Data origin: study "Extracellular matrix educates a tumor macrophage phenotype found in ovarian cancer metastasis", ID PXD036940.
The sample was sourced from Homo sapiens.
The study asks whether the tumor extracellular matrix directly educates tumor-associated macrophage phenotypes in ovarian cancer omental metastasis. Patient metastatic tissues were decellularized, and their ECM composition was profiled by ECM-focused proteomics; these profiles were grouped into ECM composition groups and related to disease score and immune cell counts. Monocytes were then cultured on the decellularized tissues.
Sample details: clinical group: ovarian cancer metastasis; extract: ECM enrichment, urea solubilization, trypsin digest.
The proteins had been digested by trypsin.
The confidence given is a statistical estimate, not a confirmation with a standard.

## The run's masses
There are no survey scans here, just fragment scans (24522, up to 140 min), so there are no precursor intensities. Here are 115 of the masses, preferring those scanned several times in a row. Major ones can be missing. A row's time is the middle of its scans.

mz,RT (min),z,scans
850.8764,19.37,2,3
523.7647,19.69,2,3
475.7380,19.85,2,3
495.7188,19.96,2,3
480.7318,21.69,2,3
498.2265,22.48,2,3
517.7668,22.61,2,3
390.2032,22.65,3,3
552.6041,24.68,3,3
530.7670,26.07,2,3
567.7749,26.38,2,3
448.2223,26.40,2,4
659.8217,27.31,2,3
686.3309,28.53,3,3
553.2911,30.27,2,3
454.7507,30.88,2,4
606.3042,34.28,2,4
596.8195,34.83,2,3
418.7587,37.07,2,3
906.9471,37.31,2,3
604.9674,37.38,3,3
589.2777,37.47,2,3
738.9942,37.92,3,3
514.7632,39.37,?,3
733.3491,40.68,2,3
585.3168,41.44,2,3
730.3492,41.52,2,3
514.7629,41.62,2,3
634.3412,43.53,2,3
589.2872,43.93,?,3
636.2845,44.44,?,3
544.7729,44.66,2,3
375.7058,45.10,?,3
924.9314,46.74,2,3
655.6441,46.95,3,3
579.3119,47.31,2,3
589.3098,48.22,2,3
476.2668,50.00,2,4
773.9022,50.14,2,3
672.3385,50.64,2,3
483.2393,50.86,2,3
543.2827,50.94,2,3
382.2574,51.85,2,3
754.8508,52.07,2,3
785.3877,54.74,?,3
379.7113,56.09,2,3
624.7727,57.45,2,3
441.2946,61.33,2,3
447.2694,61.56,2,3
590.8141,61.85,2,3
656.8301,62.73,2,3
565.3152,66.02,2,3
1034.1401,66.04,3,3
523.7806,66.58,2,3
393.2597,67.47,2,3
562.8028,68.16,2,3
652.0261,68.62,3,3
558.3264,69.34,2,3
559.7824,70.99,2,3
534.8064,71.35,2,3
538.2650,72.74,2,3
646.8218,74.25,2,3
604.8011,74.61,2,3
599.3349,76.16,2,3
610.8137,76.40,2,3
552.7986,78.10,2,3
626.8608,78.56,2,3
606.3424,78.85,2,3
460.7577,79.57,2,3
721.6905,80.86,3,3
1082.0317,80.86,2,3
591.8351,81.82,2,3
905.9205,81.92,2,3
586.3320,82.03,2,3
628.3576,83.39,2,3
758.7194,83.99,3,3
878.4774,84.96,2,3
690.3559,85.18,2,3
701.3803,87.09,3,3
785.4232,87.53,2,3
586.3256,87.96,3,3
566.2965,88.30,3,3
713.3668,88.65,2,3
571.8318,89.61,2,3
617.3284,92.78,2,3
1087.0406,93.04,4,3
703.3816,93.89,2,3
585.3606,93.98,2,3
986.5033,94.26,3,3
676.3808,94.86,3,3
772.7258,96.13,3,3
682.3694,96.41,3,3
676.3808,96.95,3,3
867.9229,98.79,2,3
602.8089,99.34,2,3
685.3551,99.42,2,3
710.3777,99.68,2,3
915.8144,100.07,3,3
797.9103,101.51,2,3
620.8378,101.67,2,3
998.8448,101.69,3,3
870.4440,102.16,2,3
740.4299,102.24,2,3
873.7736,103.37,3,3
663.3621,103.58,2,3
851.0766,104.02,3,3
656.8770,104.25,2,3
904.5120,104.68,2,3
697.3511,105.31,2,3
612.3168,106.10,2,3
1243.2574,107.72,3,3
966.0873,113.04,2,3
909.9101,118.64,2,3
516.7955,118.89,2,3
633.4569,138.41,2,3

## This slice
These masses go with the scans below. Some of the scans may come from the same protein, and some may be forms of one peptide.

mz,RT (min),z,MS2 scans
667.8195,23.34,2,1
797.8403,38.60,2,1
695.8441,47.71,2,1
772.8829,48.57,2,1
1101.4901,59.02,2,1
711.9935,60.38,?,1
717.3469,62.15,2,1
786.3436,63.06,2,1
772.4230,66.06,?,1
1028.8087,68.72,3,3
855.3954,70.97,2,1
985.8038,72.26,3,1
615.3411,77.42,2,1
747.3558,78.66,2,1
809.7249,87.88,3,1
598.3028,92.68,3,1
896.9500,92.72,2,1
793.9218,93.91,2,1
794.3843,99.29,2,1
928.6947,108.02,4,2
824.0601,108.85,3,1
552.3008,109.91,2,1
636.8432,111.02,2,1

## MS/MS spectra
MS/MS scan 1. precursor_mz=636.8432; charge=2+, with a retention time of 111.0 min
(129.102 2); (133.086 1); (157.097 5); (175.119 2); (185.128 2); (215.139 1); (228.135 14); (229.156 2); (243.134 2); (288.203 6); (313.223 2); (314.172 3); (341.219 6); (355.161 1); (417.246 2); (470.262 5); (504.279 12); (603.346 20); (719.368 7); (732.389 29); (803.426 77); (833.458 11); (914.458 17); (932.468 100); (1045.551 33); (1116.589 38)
Fragment annotation: y8 932.468, y7 803.426, y10 1116.589, y9 1045.551, y6 732.389, y5 603.346, y8-H2O 914.458, b2 228.135, y4 504.279, b3 341.219, y2 288.203, b4 470.262, b1 157.097, internal ALE 314.172, internal LE 243.134, y3 417.246, a1 129.102, y1 175.119, internal AL 185.128, a3 313.223, internal LE-CO 215.139
Likeliest peptide: [Carbamyl]-LALEAEVSELR
Chance of being right: 85%

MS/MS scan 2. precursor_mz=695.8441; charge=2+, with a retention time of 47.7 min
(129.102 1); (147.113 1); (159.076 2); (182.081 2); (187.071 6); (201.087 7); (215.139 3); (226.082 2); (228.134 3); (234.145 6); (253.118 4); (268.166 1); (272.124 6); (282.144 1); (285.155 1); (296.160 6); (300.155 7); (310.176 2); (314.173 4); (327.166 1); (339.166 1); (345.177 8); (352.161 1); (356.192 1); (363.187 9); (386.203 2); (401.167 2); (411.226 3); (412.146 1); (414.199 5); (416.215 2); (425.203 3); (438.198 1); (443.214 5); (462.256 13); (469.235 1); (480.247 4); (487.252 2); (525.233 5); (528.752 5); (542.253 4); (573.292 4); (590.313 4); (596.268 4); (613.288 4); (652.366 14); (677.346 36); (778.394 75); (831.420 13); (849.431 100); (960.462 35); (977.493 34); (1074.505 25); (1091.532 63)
Fragment annotation: y8 849.431, y7 778.394, y10 1091.532, y6 677.346, y9-NH3 960.462, y9 977.493, y10-NH3 1074.505, y8-H2O 831.420, y4 462.256, y3 363.187, y3-H2O 345.177, b3 300.155, y2 234.145, b2 187.071, b4 414.199, b5-NH3 525.233, b5 542.253, y5 590.313, b6-NH3 596.268, b6 613.288, y9-H2O²⁺ 480.247, y5-NH3 573.292, internal LN 228.134, a2 159.076, a4 386.203, y8-H2O²⁺ 416.215, internal LNQ 356.192, y1-H2O 129.102, b3-H2O 282.144, y1 147.113
Likeliest peptide: DALNQATSQVESK
Chance of being right: 99%

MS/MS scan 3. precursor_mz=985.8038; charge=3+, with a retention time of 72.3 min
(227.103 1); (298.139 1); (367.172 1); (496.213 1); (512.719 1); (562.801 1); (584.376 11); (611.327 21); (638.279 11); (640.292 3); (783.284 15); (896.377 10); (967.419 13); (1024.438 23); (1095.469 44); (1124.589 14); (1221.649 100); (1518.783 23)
Fragment annotation: y11 1221.649, b11 1095.469, b10 1024.438, y14 1518.783, y11²⁺ 611.327, b7 783.284, y10 1124.589, b9 967.419, internal PPAEQD 638.279, y5 584.376, b8 896.377, b3 367.172, y10²⁺ 562.801, internal PE 227.103, internal PEA 298.139, b10²⁺ 512.719, b4 496.213
Likeliest peptide: [Carbamyl]-SHVEDGDIAGAPASSPEAPPAEQDPVQLK
Chance of being right: 40%

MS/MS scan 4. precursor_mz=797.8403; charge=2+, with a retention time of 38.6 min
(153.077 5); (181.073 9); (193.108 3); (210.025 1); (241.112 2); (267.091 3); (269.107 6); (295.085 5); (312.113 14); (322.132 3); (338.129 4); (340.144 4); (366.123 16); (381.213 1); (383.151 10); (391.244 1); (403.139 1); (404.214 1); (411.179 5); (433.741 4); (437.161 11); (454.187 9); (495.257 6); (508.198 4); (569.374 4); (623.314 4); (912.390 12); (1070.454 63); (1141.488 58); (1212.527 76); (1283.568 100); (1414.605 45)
Fragment annotation: y12 1283.568, y11 1212.527, y9 1070.454, y10 1141.488, y13 1414.605, b2 312.113, y7 912.390, b3 383.151, b1 181.073, b4 454.187, y4 495.257, a1 153.077, y5 623.314, y3 381.213, internal C[Carbamidomethyl]QN 403.139
Likeliest peptide: [Carbamyl]-HMAAASAEC[Carbamidomethyl]QNYAK
Chance of being right: 85%

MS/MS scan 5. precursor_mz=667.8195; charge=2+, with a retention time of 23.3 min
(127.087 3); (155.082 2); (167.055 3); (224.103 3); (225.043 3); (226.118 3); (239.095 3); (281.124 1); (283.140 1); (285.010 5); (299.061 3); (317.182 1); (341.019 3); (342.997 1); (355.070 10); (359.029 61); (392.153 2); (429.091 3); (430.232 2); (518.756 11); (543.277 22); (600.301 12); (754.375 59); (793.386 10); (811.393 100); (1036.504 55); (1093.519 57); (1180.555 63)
Fragment annotation: y9 811.393, y13 1180.555, y8 754.375, y12 1093.519, y11 1036.504, y5 543.277, y6 600.301, y11²⁺ 518.756, a2 127.087, internal PQ 226.118, b3-H2O 224.103, b2 155.082, y4 430.232, internal GPQ 283.140, b4-H2O 281.124, y3 317.182
Likeliest peptide: GPSGPQGPGGP[Oxidation]P[Oxidation]GP[Oxidation]K
Chance of being right: 75%

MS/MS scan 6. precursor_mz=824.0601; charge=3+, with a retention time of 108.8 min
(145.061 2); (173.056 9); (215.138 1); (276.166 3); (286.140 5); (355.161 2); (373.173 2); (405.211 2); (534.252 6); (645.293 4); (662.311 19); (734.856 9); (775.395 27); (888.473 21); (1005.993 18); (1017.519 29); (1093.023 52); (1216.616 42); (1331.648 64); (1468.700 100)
Fragment annotation: y12 1468.700, y11 1331.648, y19²⁺ 1093.023, y10 1216.616, y8 1017.519, y6 775.395, y7 888.473, y5 662.311, y17²⁺ 1005.993, y12²⁺ 734.856, b1 173.056, y4 534.252, b2 286.140, y2 276.166, b3 373.173, y3 405.211, b3-H2O 355.161, a1 145.061
Likeliest peptide: [Carbamyl]-ELSSTEAQLHDAQELLQEETR
Chance of being right: 85%

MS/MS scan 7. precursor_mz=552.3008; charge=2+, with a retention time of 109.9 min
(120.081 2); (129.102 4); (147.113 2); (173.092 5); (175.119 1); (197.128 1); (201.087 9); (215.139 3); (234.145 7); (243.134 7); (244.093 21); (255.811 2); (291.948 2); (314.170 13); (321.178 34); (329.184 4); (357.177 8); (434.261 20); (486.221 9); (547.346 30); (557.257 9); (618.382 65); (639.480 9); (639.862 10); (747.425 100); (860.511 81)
Fragment annotation: y7 747.425, y8 860.511, y6 618.382, y3 321.178, y5 547.346, b2 244.093, y4 434.261, internal LEA 314.170, b4 486.221, b5 557.257, internal EA 201.087, b3 357.177, y2 234.145, internal EL 243.134, internal EA-CO 173.092, a3 329.184, y1-H2O 129.102, internal EL-CO 215.139, y1 147.113
Likeliest peptide: [Carbamyl]-AELEALLSSK
Chance of being right: 85%

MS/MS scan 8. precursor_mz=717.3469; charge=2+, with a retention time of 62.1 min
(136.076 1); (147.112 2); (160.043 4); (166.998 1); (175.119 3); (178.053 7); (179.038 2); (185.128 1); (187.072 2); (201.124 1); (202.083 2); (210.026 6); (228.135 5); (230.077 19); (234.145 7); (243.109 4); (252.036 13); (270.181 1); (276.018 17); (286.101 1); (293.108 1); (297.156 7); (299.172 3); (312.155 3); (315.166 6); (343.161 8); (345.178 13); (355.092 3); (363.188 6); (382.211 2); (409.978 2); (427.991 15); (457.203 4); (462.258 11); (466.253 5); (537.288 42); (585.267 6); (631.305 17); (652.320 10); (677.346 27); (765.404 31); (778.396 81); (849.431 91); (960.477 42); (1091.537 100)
Compared with scan 2, this peptide measures about 43.01 Da heavier. Recurring here: that scan's y1, y2, y3, y4, y6, y7, y8 and y10. Moved by the same mass: that scan's b2 to 230.077, b3 to 343.161, b4 to 457.203, b5 to 585.267.
Fragment annotation: y10 1091.537, y8 849.431, y7 778.396, y6 677.346, b2 230.077, y3-H2O 345.178, y4 462.258, b3 343.161, y2 234.145, a3 315.166, b5 585.267, y3 363.188, internal LN 228.135, b4 457.203, internal NQ 243.109, internal ALN 299.172, y1 147.112, a2 202.083, internal AL 185.128
Likeliest peptide: [Carbamyl]-DALNQATSQVESK
Chance of being right: 85%

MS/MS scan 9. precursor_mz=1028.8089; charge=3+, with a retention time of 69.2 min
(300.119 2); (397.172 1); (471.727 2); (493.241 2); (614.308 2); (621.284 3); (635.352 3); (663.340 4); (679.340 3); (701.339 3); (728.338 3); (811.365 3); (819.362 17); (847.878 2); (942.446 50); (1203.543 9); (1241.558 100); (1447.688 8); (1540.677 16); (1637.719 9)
Fragment annotation: y13 1241.558, y10 942.446, y17²⁺ 819.362, y16 1540.677, y25²⁺ 1203.543, y17 1637.719, b16 1447.688, b8 679.340, y7 701.339, y13²⁺ 621.284, y10²⁺ 471.727, y18²⁺ 847.878, y6 614.308, internal P[Oxidation]GE 300.119, internal PP[Oxidation]GAPG 493.241, internal PP[Oxidation]GE 397.172
Likeliest peptide: GLP[Oxidation]GPP[Oxidation]GAPGPQGFQGPP[Oxidation]GEP[Oxidation]GEP[Oxidation]GASGPMGPR
Chance of being right: 35%

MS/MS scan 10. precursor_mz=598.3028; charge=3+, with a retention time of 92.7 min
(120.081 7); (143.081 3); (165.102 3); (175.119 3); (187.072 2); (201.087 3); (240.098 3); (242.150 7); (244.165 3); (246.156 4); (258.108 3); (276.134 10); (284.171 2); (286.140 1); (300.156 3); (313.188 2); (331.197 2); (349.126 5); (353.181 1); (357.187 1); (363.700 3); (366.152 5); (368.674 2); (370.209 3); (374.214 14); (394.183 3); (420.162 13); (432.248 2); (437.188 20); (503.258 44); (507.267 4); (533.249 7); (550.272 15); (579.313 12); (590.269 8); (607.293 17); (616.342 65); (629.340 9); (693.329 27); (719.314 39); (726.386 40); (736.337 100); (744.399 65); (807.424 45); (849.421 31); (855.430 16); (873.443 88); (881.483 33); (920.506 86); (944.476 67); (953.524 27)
Fragment annotation: b7 736.337, y7 873.443, y8 944.476, y5 616.342, y6 744.399, y4 503.258, y6-H2O 726.386, b7-NH3 719.314, b8 849.421, b4 437.188, b6 607.293, y7-H2O 855.430, b5 550.272, y3 374.214, b4-NH3 420.162, b6-NH3 590.269, b5-NH3 533.249, internal QL 242.150, b3 366.152, b3-NH3 349.126, y2 246.156, internal GQAL 370.209, y1 175.119, internal EQ-H2O 240.098, internal LGE 300.156, y6-H2O²⁺ 363.700, internal AE 201.087, internal EQ 258.108, internal GE 187.072, b7²⁺ 368.674, internal QAL 313.188, y3-NH3 357.187
Likeliest peptide: [Carbamyl]-HGQALGELAEQLEQAR
Chance of being right: 85%

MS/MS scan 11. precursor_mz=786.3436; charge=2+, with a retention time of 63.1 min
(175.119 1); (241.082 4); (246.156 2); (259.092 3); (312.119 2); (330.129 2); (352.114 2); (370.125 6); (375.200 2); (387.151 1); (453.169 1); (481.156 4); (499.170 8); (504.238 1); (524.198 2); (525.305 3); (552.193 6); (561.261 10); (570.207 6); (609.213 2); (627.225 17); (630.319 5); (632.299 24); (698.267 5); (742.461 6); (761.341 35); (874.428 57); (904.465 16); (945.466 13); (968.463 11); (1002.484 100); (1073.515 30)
Fragment annotation: y10 1002.484, y8 874.428, y7 761.341, y11 1073.515, y6 632.299, b6 627.225, y9 945.466, y5 561.261, b4 499.170, b5-H2O 552.193, b3 370.125, b5 570.207, b7 698.267, b2 241.082, b4-H2O 481.156, internal EE 259.092, y2 246.156, internal EEA-H2O 312.119, b6-H2O 609.213, internal EEA 330.129, y3 375.200, b3-H2O 352.114, internal EEAG 387.151, y4 504.238, y1 175.119
Likeliest peptide: [Gln->pyro-Glu]-QEEEAGALEAGEEAR
Chance of being right: 99%

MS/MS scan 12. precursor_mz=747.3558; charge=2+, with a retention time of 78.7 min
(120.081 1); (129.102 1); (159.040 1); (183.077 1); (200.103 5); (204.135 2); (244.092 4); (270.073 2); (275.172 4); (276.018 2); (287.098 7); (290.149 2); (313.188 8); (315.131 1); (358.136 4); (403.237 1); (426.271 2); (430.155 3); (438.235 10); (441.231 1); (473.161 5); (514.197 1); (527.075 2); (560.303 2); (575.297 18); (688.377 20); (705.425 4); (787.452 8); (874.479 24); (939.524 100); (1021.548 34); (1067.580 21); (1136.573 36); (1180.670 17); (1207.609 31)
Fragment annotation: y10 1136.573, y9 1021.548, y11 1207.609, y8 874.479, y6 688.377, y5 575.297, y4 438.235, y7 787.452, b2 287.098, internal QA 200.103, b4 473.161, y3 275.172, b3 358.136, y2 204.135, b2-NH3 270.073, internal QAD 315.131, imm. F 120.081, b1 159.040, y1-H2O 129.102
Likeliest peptide: [Carbamyl]-DQADFSVLHYAGK
Chance of being right: 85%

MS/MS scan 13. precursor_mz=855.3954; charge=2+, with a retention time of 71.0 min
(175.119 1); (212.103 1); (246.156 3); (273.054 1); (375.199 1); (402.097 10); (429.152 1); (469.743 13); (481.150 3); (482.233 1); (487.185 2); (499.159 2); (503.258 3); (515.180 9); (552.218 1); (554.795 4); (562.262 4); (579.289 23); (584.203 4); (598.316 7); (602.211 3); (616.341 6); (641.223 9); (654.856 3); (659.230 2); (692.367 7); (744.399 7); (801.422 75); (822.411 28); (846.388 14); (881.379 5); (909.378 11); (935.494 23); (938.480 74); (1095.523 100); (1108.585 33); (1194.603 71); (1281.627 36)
Fragment annotation: y7 801.422, y8 938.480, y10 1108.585, p-H2O²⁺ 846.388, y8²⁺ 469.743, b8 909.378, b3 402.097, b4 515.180, b6-H2O 641.223, y6 744.399, y11²⁺ 598.316, y5 616.341, a8 881.379, b5-H2O 584.203, y10²⁺ 554.795, y2 246.156, y4 503.258, b5 602.211, y12²⁺ 654.856, b6 659.230, a4 487.185, y1 175.119, b2 273.054, y3 375.199
Likeliest peptide: C[Pyro-carbamidomethyl]EELSGLHGQLQEAR
Chance of being right: 75%

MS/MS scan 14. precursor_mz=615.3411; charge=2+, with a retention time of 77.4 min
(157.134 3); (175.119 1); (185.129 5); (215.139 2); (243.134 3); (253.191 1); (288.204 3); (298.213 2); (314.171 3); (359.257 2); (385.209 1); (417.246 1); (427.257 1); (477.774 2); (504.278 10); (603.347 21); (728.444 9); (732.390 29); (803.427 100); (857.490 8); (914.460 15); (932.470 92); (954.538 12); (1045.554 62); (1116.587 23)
Relative to scan 1, the neutral mass is about 43.00 Da lighter. Recurring here: scan 1's y3, y4, y5, y6, y7, y8, y9 and y10. Shifted by that mass: that scan's b2 to 185.129, b3 to 298.213, b4 to 427.257.
Fragment annotation: y7 803.427, y8 932.470, y9 1045.554, y6 732.390, y10 1116.587, y5 603.347, y8-H2O 914.460, y4 504.278, b2 185.129, internal LE 243.134, internal ALE 314.171, y2 288.204, a2 157.134, internal LE-CO 215.139, b3 298.213, y3 417.246, y1 175.119, internal ALEA 385.209, b4 427.257
Likeliest peptide: LALEAEVSELR
Chance of being right: 99%

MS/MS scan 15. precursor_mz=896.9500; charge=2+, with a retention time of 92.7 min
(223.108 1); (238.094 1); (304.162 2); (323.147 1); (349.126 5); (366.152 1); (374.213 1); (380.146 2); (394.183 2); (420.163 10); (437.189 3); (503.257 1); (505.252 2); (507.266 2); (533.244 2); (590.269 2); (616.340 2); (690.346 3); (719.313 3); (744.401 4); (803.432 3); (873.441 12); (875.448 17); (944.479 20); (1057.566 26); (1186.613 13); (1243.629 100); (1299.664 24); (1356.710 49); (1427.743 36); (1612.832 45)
Same neutral mass as scan 10, at another charge and at about the same time. Shared peaks include scan 10's b3, b4, y3, y4, y5, y6, y7 and y8.
Fragment annotation: y11 1243.629, y12 1356.710, y15 1612.832, y13 1427.743, y9 1057.566, y8 944.479, y10 1186.613, y7 873.441, b4-NH3 420.163, b3-NH3 349.126, y6 744.401, b7-NH3 719.313, b4 437.189, b6-NH3 590.269, b5-NH3 533.244, y5 616.340, b3 366.152, y4 503.257, y3 374.213, b2 238.094
Likeliest peptide: [Carbamyl]-HGQALGELAEQLEQAR
Chance of being right: 90%

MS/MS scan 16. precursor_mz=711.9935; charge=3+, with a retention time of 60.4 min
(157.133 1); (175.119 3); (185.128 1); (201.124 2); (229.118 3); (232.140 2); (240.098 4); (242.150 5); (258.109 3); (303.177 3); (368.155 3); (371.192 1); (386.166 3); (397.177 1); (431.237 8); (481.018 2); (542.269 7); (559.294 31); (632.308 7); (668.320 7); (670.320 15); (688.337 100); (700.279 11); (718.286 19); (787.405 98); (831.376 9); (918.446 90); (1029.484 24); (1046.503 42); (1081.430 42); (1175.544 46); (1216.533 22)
Fragment annotation: y5 688.337, y6 787.405, y7 918.446, y9 1175.544, y8 1046.503, y4 559.294, y8-NH3 1029.484, b11 1216.533, b7 718.286, y5-H2O 670.320, b7-H2O 700.279, b8 831.376, y3 431.237, y4-NH3 542.269, internal LQ 242.150, internal QE-H2O 240.098, internal QE 258.109, b2 229.118, y2 303.177, internal QEQ-H2O 368.155, y1 175.119, internal QEQ 386.166, a2 201.124, internal ELQ 371.192
Likeliest peptide: LDGESSELQEQMVEQQQR
Chance of being right: 99%

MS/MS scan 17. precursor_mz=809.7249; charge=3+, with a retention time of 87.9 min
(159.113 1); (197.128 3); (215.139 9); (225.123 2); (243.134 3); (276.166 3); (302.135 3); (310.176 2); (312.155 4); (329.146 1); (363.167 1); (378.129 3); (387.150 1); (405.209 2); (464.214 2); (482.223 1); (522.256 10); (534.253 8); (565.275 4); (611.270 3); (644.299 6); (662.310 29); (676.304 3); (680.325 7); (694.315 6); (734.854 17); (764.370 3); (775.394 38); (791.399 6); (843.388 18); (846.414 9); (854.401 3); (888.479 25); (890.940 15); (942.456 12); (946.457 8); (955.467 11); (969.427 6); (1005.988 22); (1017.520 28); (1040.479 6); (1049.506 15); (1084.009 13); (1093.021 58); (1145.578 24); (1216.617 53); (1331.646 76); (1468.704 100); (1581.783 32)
Relative to scan 6, the neutral mass is about 43.01 Da lighter. Recurring here: scan 6's y7, y8, y10, y11, y12, y12²⁺, y17²⁺ and y19²⁺. Shifted by that mass: that scan's b2 to 243.134.
Fragment annotation: y12 1468.704, y11 1331.646, y19²⁺ 1093.021, y10 1216.617, y6 775.394, y13 1581.783, y5 662.310, y8 1017.520, y7 888.479, y9 1145.578, y17²⁺ 1005.988, y12²⁺ 734.854, y15²⁺ 890.940, y18²⁺ 1049.506, y19-H2O²⁺ 1084.009, y16²⁺ 955.467, a2 215.139, y14-H2O²⁺ 846.414, y4 534.253, y16-H2O²⁺ 946.457, y5-H2O 644.299, y13²⁺ 791.399, b3-H2O 312.155, y2 276.166, internal TEA 302.135, b2 243.134, y3 405.209, b2-H2O 225.123, internal QEE 387.150, internal EAQ 329.146
Likeliest peptide: ELSSTEAQLHDAQELLQEETR
Chance of being right: 99%

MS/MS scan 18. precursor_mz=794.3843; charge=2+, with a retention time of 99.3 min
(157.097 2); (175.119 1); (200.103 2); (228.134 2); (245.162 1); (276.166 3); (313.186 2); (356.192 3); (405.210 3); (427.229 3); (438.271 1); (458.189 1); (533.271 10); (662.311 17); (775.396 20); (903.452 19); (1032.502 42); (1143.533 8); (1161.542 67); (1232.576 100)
Fragment annotation: y10 1232.576, y9 1161.542, y8 1032.502, y6 775.396, y7 903.452, y5 662.311, y4 533.271, y9-H2O 1143.533, b3 356.192, b4 427.229, y2 276.166, y3 405.210, b2 228.134, internal AQ 200.103, b1 157.097, y1 175.119, internal QAEE 458.189
Likeliest peptide: [Carbamyl]-LAQAEEQLEQETR
Chance of being right: 85%

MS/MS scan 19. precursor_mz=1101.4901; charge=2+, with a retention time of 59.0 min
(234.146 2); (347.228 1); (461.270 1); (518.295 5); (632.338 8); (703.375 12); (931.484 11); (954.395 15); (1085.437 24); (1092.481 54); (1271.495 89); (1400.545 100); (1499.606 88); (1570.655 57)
Fragment annotation: b12 1400.545, b11 1271.495, b13 1499.606, b14 1570.655, p-H2O²⁺ 1092.481, b9 1085.437, b8 954.395, y7 703.375, y9 931.484, y6 632.338, y5 518.295, y2 234.146, y3 347.228, y4 461.270
Likeliest peptide: [Gln->pyro-Glu]-QAQQDRDEMADEVANGNLSK
Chance of being right: 99%

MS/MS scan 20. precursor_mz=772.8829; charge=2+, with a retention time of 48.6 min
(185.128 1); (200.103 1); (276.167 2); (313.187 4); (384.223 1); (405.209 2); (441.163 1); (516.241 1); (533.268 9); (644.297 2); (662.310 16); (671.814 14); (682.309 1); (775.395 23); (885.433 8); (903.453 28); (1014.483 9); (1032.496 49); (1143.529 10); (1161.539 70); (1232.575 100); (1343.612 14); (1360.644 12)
Relative to scan 18, the neutral mass is about 43.00 Da lighter. Recurring here: that scan's y3, y4, y5, y6, y7, y8, y9 and y10. Moved by the same mass: scan 18's b2 to 185.128, b3 to 313.187, b4 to 384.223.
Fragment annotation: y10 1232.575, y9 1161.539, y8 1032.496, y7 903.453, y6 775.395, y5 662.310, y11-H2O²⁺ 671.814, y11-NH3 1343.612, y11 1360.644, y9-H2O 1143.529, y4 533.268, y8-H2O 1014.483, b3 313.187, y2 276.167, y5-H2O 644.297, y3 405.209, internal AQ 200.103, b4 384.223, b2 185.128, y4-NH3 516.241
Likeliest peptide: LAQAEEQLEQETR
Chance of being right: 99%

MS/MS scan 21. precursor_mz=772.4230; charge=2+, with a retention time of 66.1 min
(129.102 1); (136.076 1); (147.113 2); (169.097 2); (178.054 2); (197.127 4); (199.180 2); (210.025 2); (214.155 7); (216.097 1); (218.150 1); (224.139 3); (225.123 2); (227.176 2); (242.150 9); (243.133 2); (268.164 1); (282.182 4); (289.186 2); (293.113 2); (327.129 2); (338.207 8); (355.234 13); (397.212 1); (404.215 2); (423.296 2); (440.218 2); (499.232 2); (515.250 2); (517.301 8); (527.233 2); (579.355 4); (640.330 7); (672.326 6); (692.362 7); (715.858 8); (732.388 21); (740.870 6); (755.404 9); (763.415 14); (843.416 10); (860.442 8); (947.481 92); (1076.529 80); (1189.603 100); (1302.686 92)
Fragment annotation: y11 1189.603, y12 1302.686, y9 947.481, y10 1076.529, y7 732.388, p-H2O²⁺ 763.415, b3 355.234, y8-NH3 843.416, b2 242.150, b3-NH3 338.207, y5 517.301, y8 860.442, a2 214.155, b5-H2O 579.355, b2-H2O 224.139, internal LE 243.133, y3 289.186, y4 404.215, b2-NH3 225.123, internal LL 227.176, internal LL-CO 199.180, y1 147.113, y2 218.150, y1-H2O 129.102, internal SQ 216.097
Likeliest peptide: QLLLESQSQLDAAK
Chance of being right: 99%

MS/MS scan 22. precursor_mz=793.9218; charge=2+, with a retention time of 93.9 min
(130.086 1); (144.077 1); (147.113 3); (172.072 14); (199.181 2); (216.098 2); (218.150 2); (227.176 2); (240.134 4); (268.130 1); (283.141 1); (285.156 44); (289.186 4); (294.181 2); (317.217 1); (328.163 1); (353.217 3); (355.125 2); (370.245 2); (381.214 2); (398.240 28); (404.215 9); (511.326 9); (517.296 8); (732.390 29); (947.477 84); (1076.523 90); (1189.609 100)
Compared with scan 21, this peptide measures about 43.00 Da heavier. The peaks in common include that scan's y2, y3, y4, y5, y7, y9, y10 and y11. Moved by the same mass: scan 21's b2 to 285.156, b3 to 398.240.
Fragment annotation: y11 1189.609, y10 1076.523, y9 947.477, b2 285.156, y7 732.390, b3 398.240, b1 172.072, y4 404.215, b4 511.326, y5 517.296, y3 289.186, y1 147.113, internal LL-CO 199.181, b3-NH3 381.214, a3 370.245, internal LL 227.176, internal SQ 216.098, y2 218.150, a1 144.077, b2-NH3 268.130, y1-NH3 130.086
Likeliest peptide: [Carbamyl]-QLLLESQSQLDAAK
Chance of being right: 85%

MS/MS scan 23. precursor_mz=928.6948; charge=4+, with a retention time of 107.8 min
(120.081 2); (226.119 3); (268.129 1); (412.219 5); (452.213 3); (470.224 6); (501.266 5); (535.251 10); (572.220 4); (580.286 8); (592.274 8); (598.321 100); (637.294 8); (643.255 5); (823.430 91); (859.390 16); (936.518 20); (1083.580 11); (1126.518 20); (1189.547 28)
Fragment annotation: y5 598.321, y7 823.430, b14 1189.547, y8 936.518, y9 1083.580, internal P[Oxidation]P[Oxidation]GPPG 535.251, b8-H2O 637.294, y4 501.266, y7²⁺ 412.219, internal PPQE 452.213, internal PQ 226.119, imm. F 120.081, internal P[Oxidation]GP 268.129
Likeliest peptide: TGDAGPVGP[Oxidation]P[Oxidation]GPPGP[Oxidation]P[Oxidation]GPPGPPSAGFDFSFLPQPPQEK
Chance of being right: 15%
Other contenders: TGDAGPVGP[Oxidation]PGPP[Oxidation]GP[Oxidation]P[Oxidation]GPPGPPSAGFDFSFLPQPPQEK, probability 15%
Too few site-determining ions to place the modification firmly.

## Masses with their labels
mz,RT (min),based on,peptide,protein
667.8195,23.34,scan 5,GPSGPQGPGGP[Oxidation]P[Oxidation]GP[Oxidation]K (uncertain),"COL1A1, if the peptide is right"
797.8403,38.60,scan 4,[Carbamyl]-HMAAASAEC[Carbamidomethyl]QNYAK,RRBP1
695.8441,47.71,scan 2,DALNQATSQVESK,RRBP1
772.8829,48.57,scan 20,LAQAEEQLEQETR,MYH14
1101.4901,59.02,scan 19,[Gln->pyro-Glu]-QAQQDRDEMADEVANGNLSK,MYH14
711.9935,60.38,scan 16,LDGESSELQEQMVEQQQR,MYH14
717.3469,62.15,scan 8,[Carbamyl]-DALNQATSQVESK,RRBP1
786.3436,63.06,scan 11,[Gln->pyro-Glu]-QEEEAGALEAGEEAR,MYH14
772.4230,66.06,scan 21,QLLLESQSQLDAAK,RRBP1
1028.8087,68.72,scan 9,GLP[Oxidation]GPP[Oxidation]GAPGPQGFQGPP[Oxidation]GEP[Oxidation]GEP[Oxidation]GASGPMGPR (only a guess),"COL1A1, if the peptide is right"
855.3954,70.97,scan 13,C[Pyro-carbamidomethyl]EELSGLHGQLQEAR (uncertain),"RRBP1, if the peptide is right"
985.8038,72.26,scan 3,[Carbamyl]-SHVEDGDIAGAPASSPEAPPAEQDPVQLK (only a guess),"RRBP1, if the peptide is right"
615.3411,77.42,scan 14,LALEAEVSELR,MYH14
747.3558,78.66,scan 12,[Carbamyl]-DQADFSVLHYAGK,MYH14
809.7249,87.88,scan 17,ELSSTEAQLHDAQELLQEETR,MYH14
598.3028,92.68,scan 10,[Carbamyl]-HGQALGELAEQLEQAR,MYH14
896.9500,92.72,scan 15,[Carbamyl]-HGQALGELAEQLEQAR,MYH14
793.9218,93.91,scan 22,[Carbamyl]-QLLLESQSQLDAAK,RRBP1
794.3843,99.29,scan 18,[Carbamyl]-LAQAEEQLEQETR,MYH14
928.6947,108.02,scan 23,TGDAGPVGP[Oxidation]P[Oxidation]GPPGP[Oxidation]P[Oxidation]GPPGPPSAGFDFSFLPQPPQEK (only a guess),"COL1A1, if the peptide is right"
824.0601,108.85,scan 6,[Carbamyl]-ELSSTEAQLHDAQELLQEETR,MYH14
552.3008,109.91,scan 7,[Carbamyl]-AELEALLSSK,MYH14
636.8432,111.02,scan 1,[Carbamyl]-LALEAEVSELR,MYH14

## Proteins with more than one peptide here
- Scans 1, 6, 7, 10, 11, 12, 14, 15, 16, 17, 18, 19 and 20: 9 peptides of Myosin-14 (MYH14, Q7Z406). These scans cover residues 590-602, 1077-1094, 1218-1233, 1244-1254, 1326-1346, 1397-1411, 1528-1537, 1722-1741 and 1840-1852 of its 1995 residues.
- Scans 2, 4, 8, 21 and 22: 3 peptides of Ribosome-binding protein 1 (RRBP1, Q9P2E9). These scans cover residues 807-819, 1208-1221 and 1228-1241 of its 1410 residues. Scans 3 and 13 may belong here too.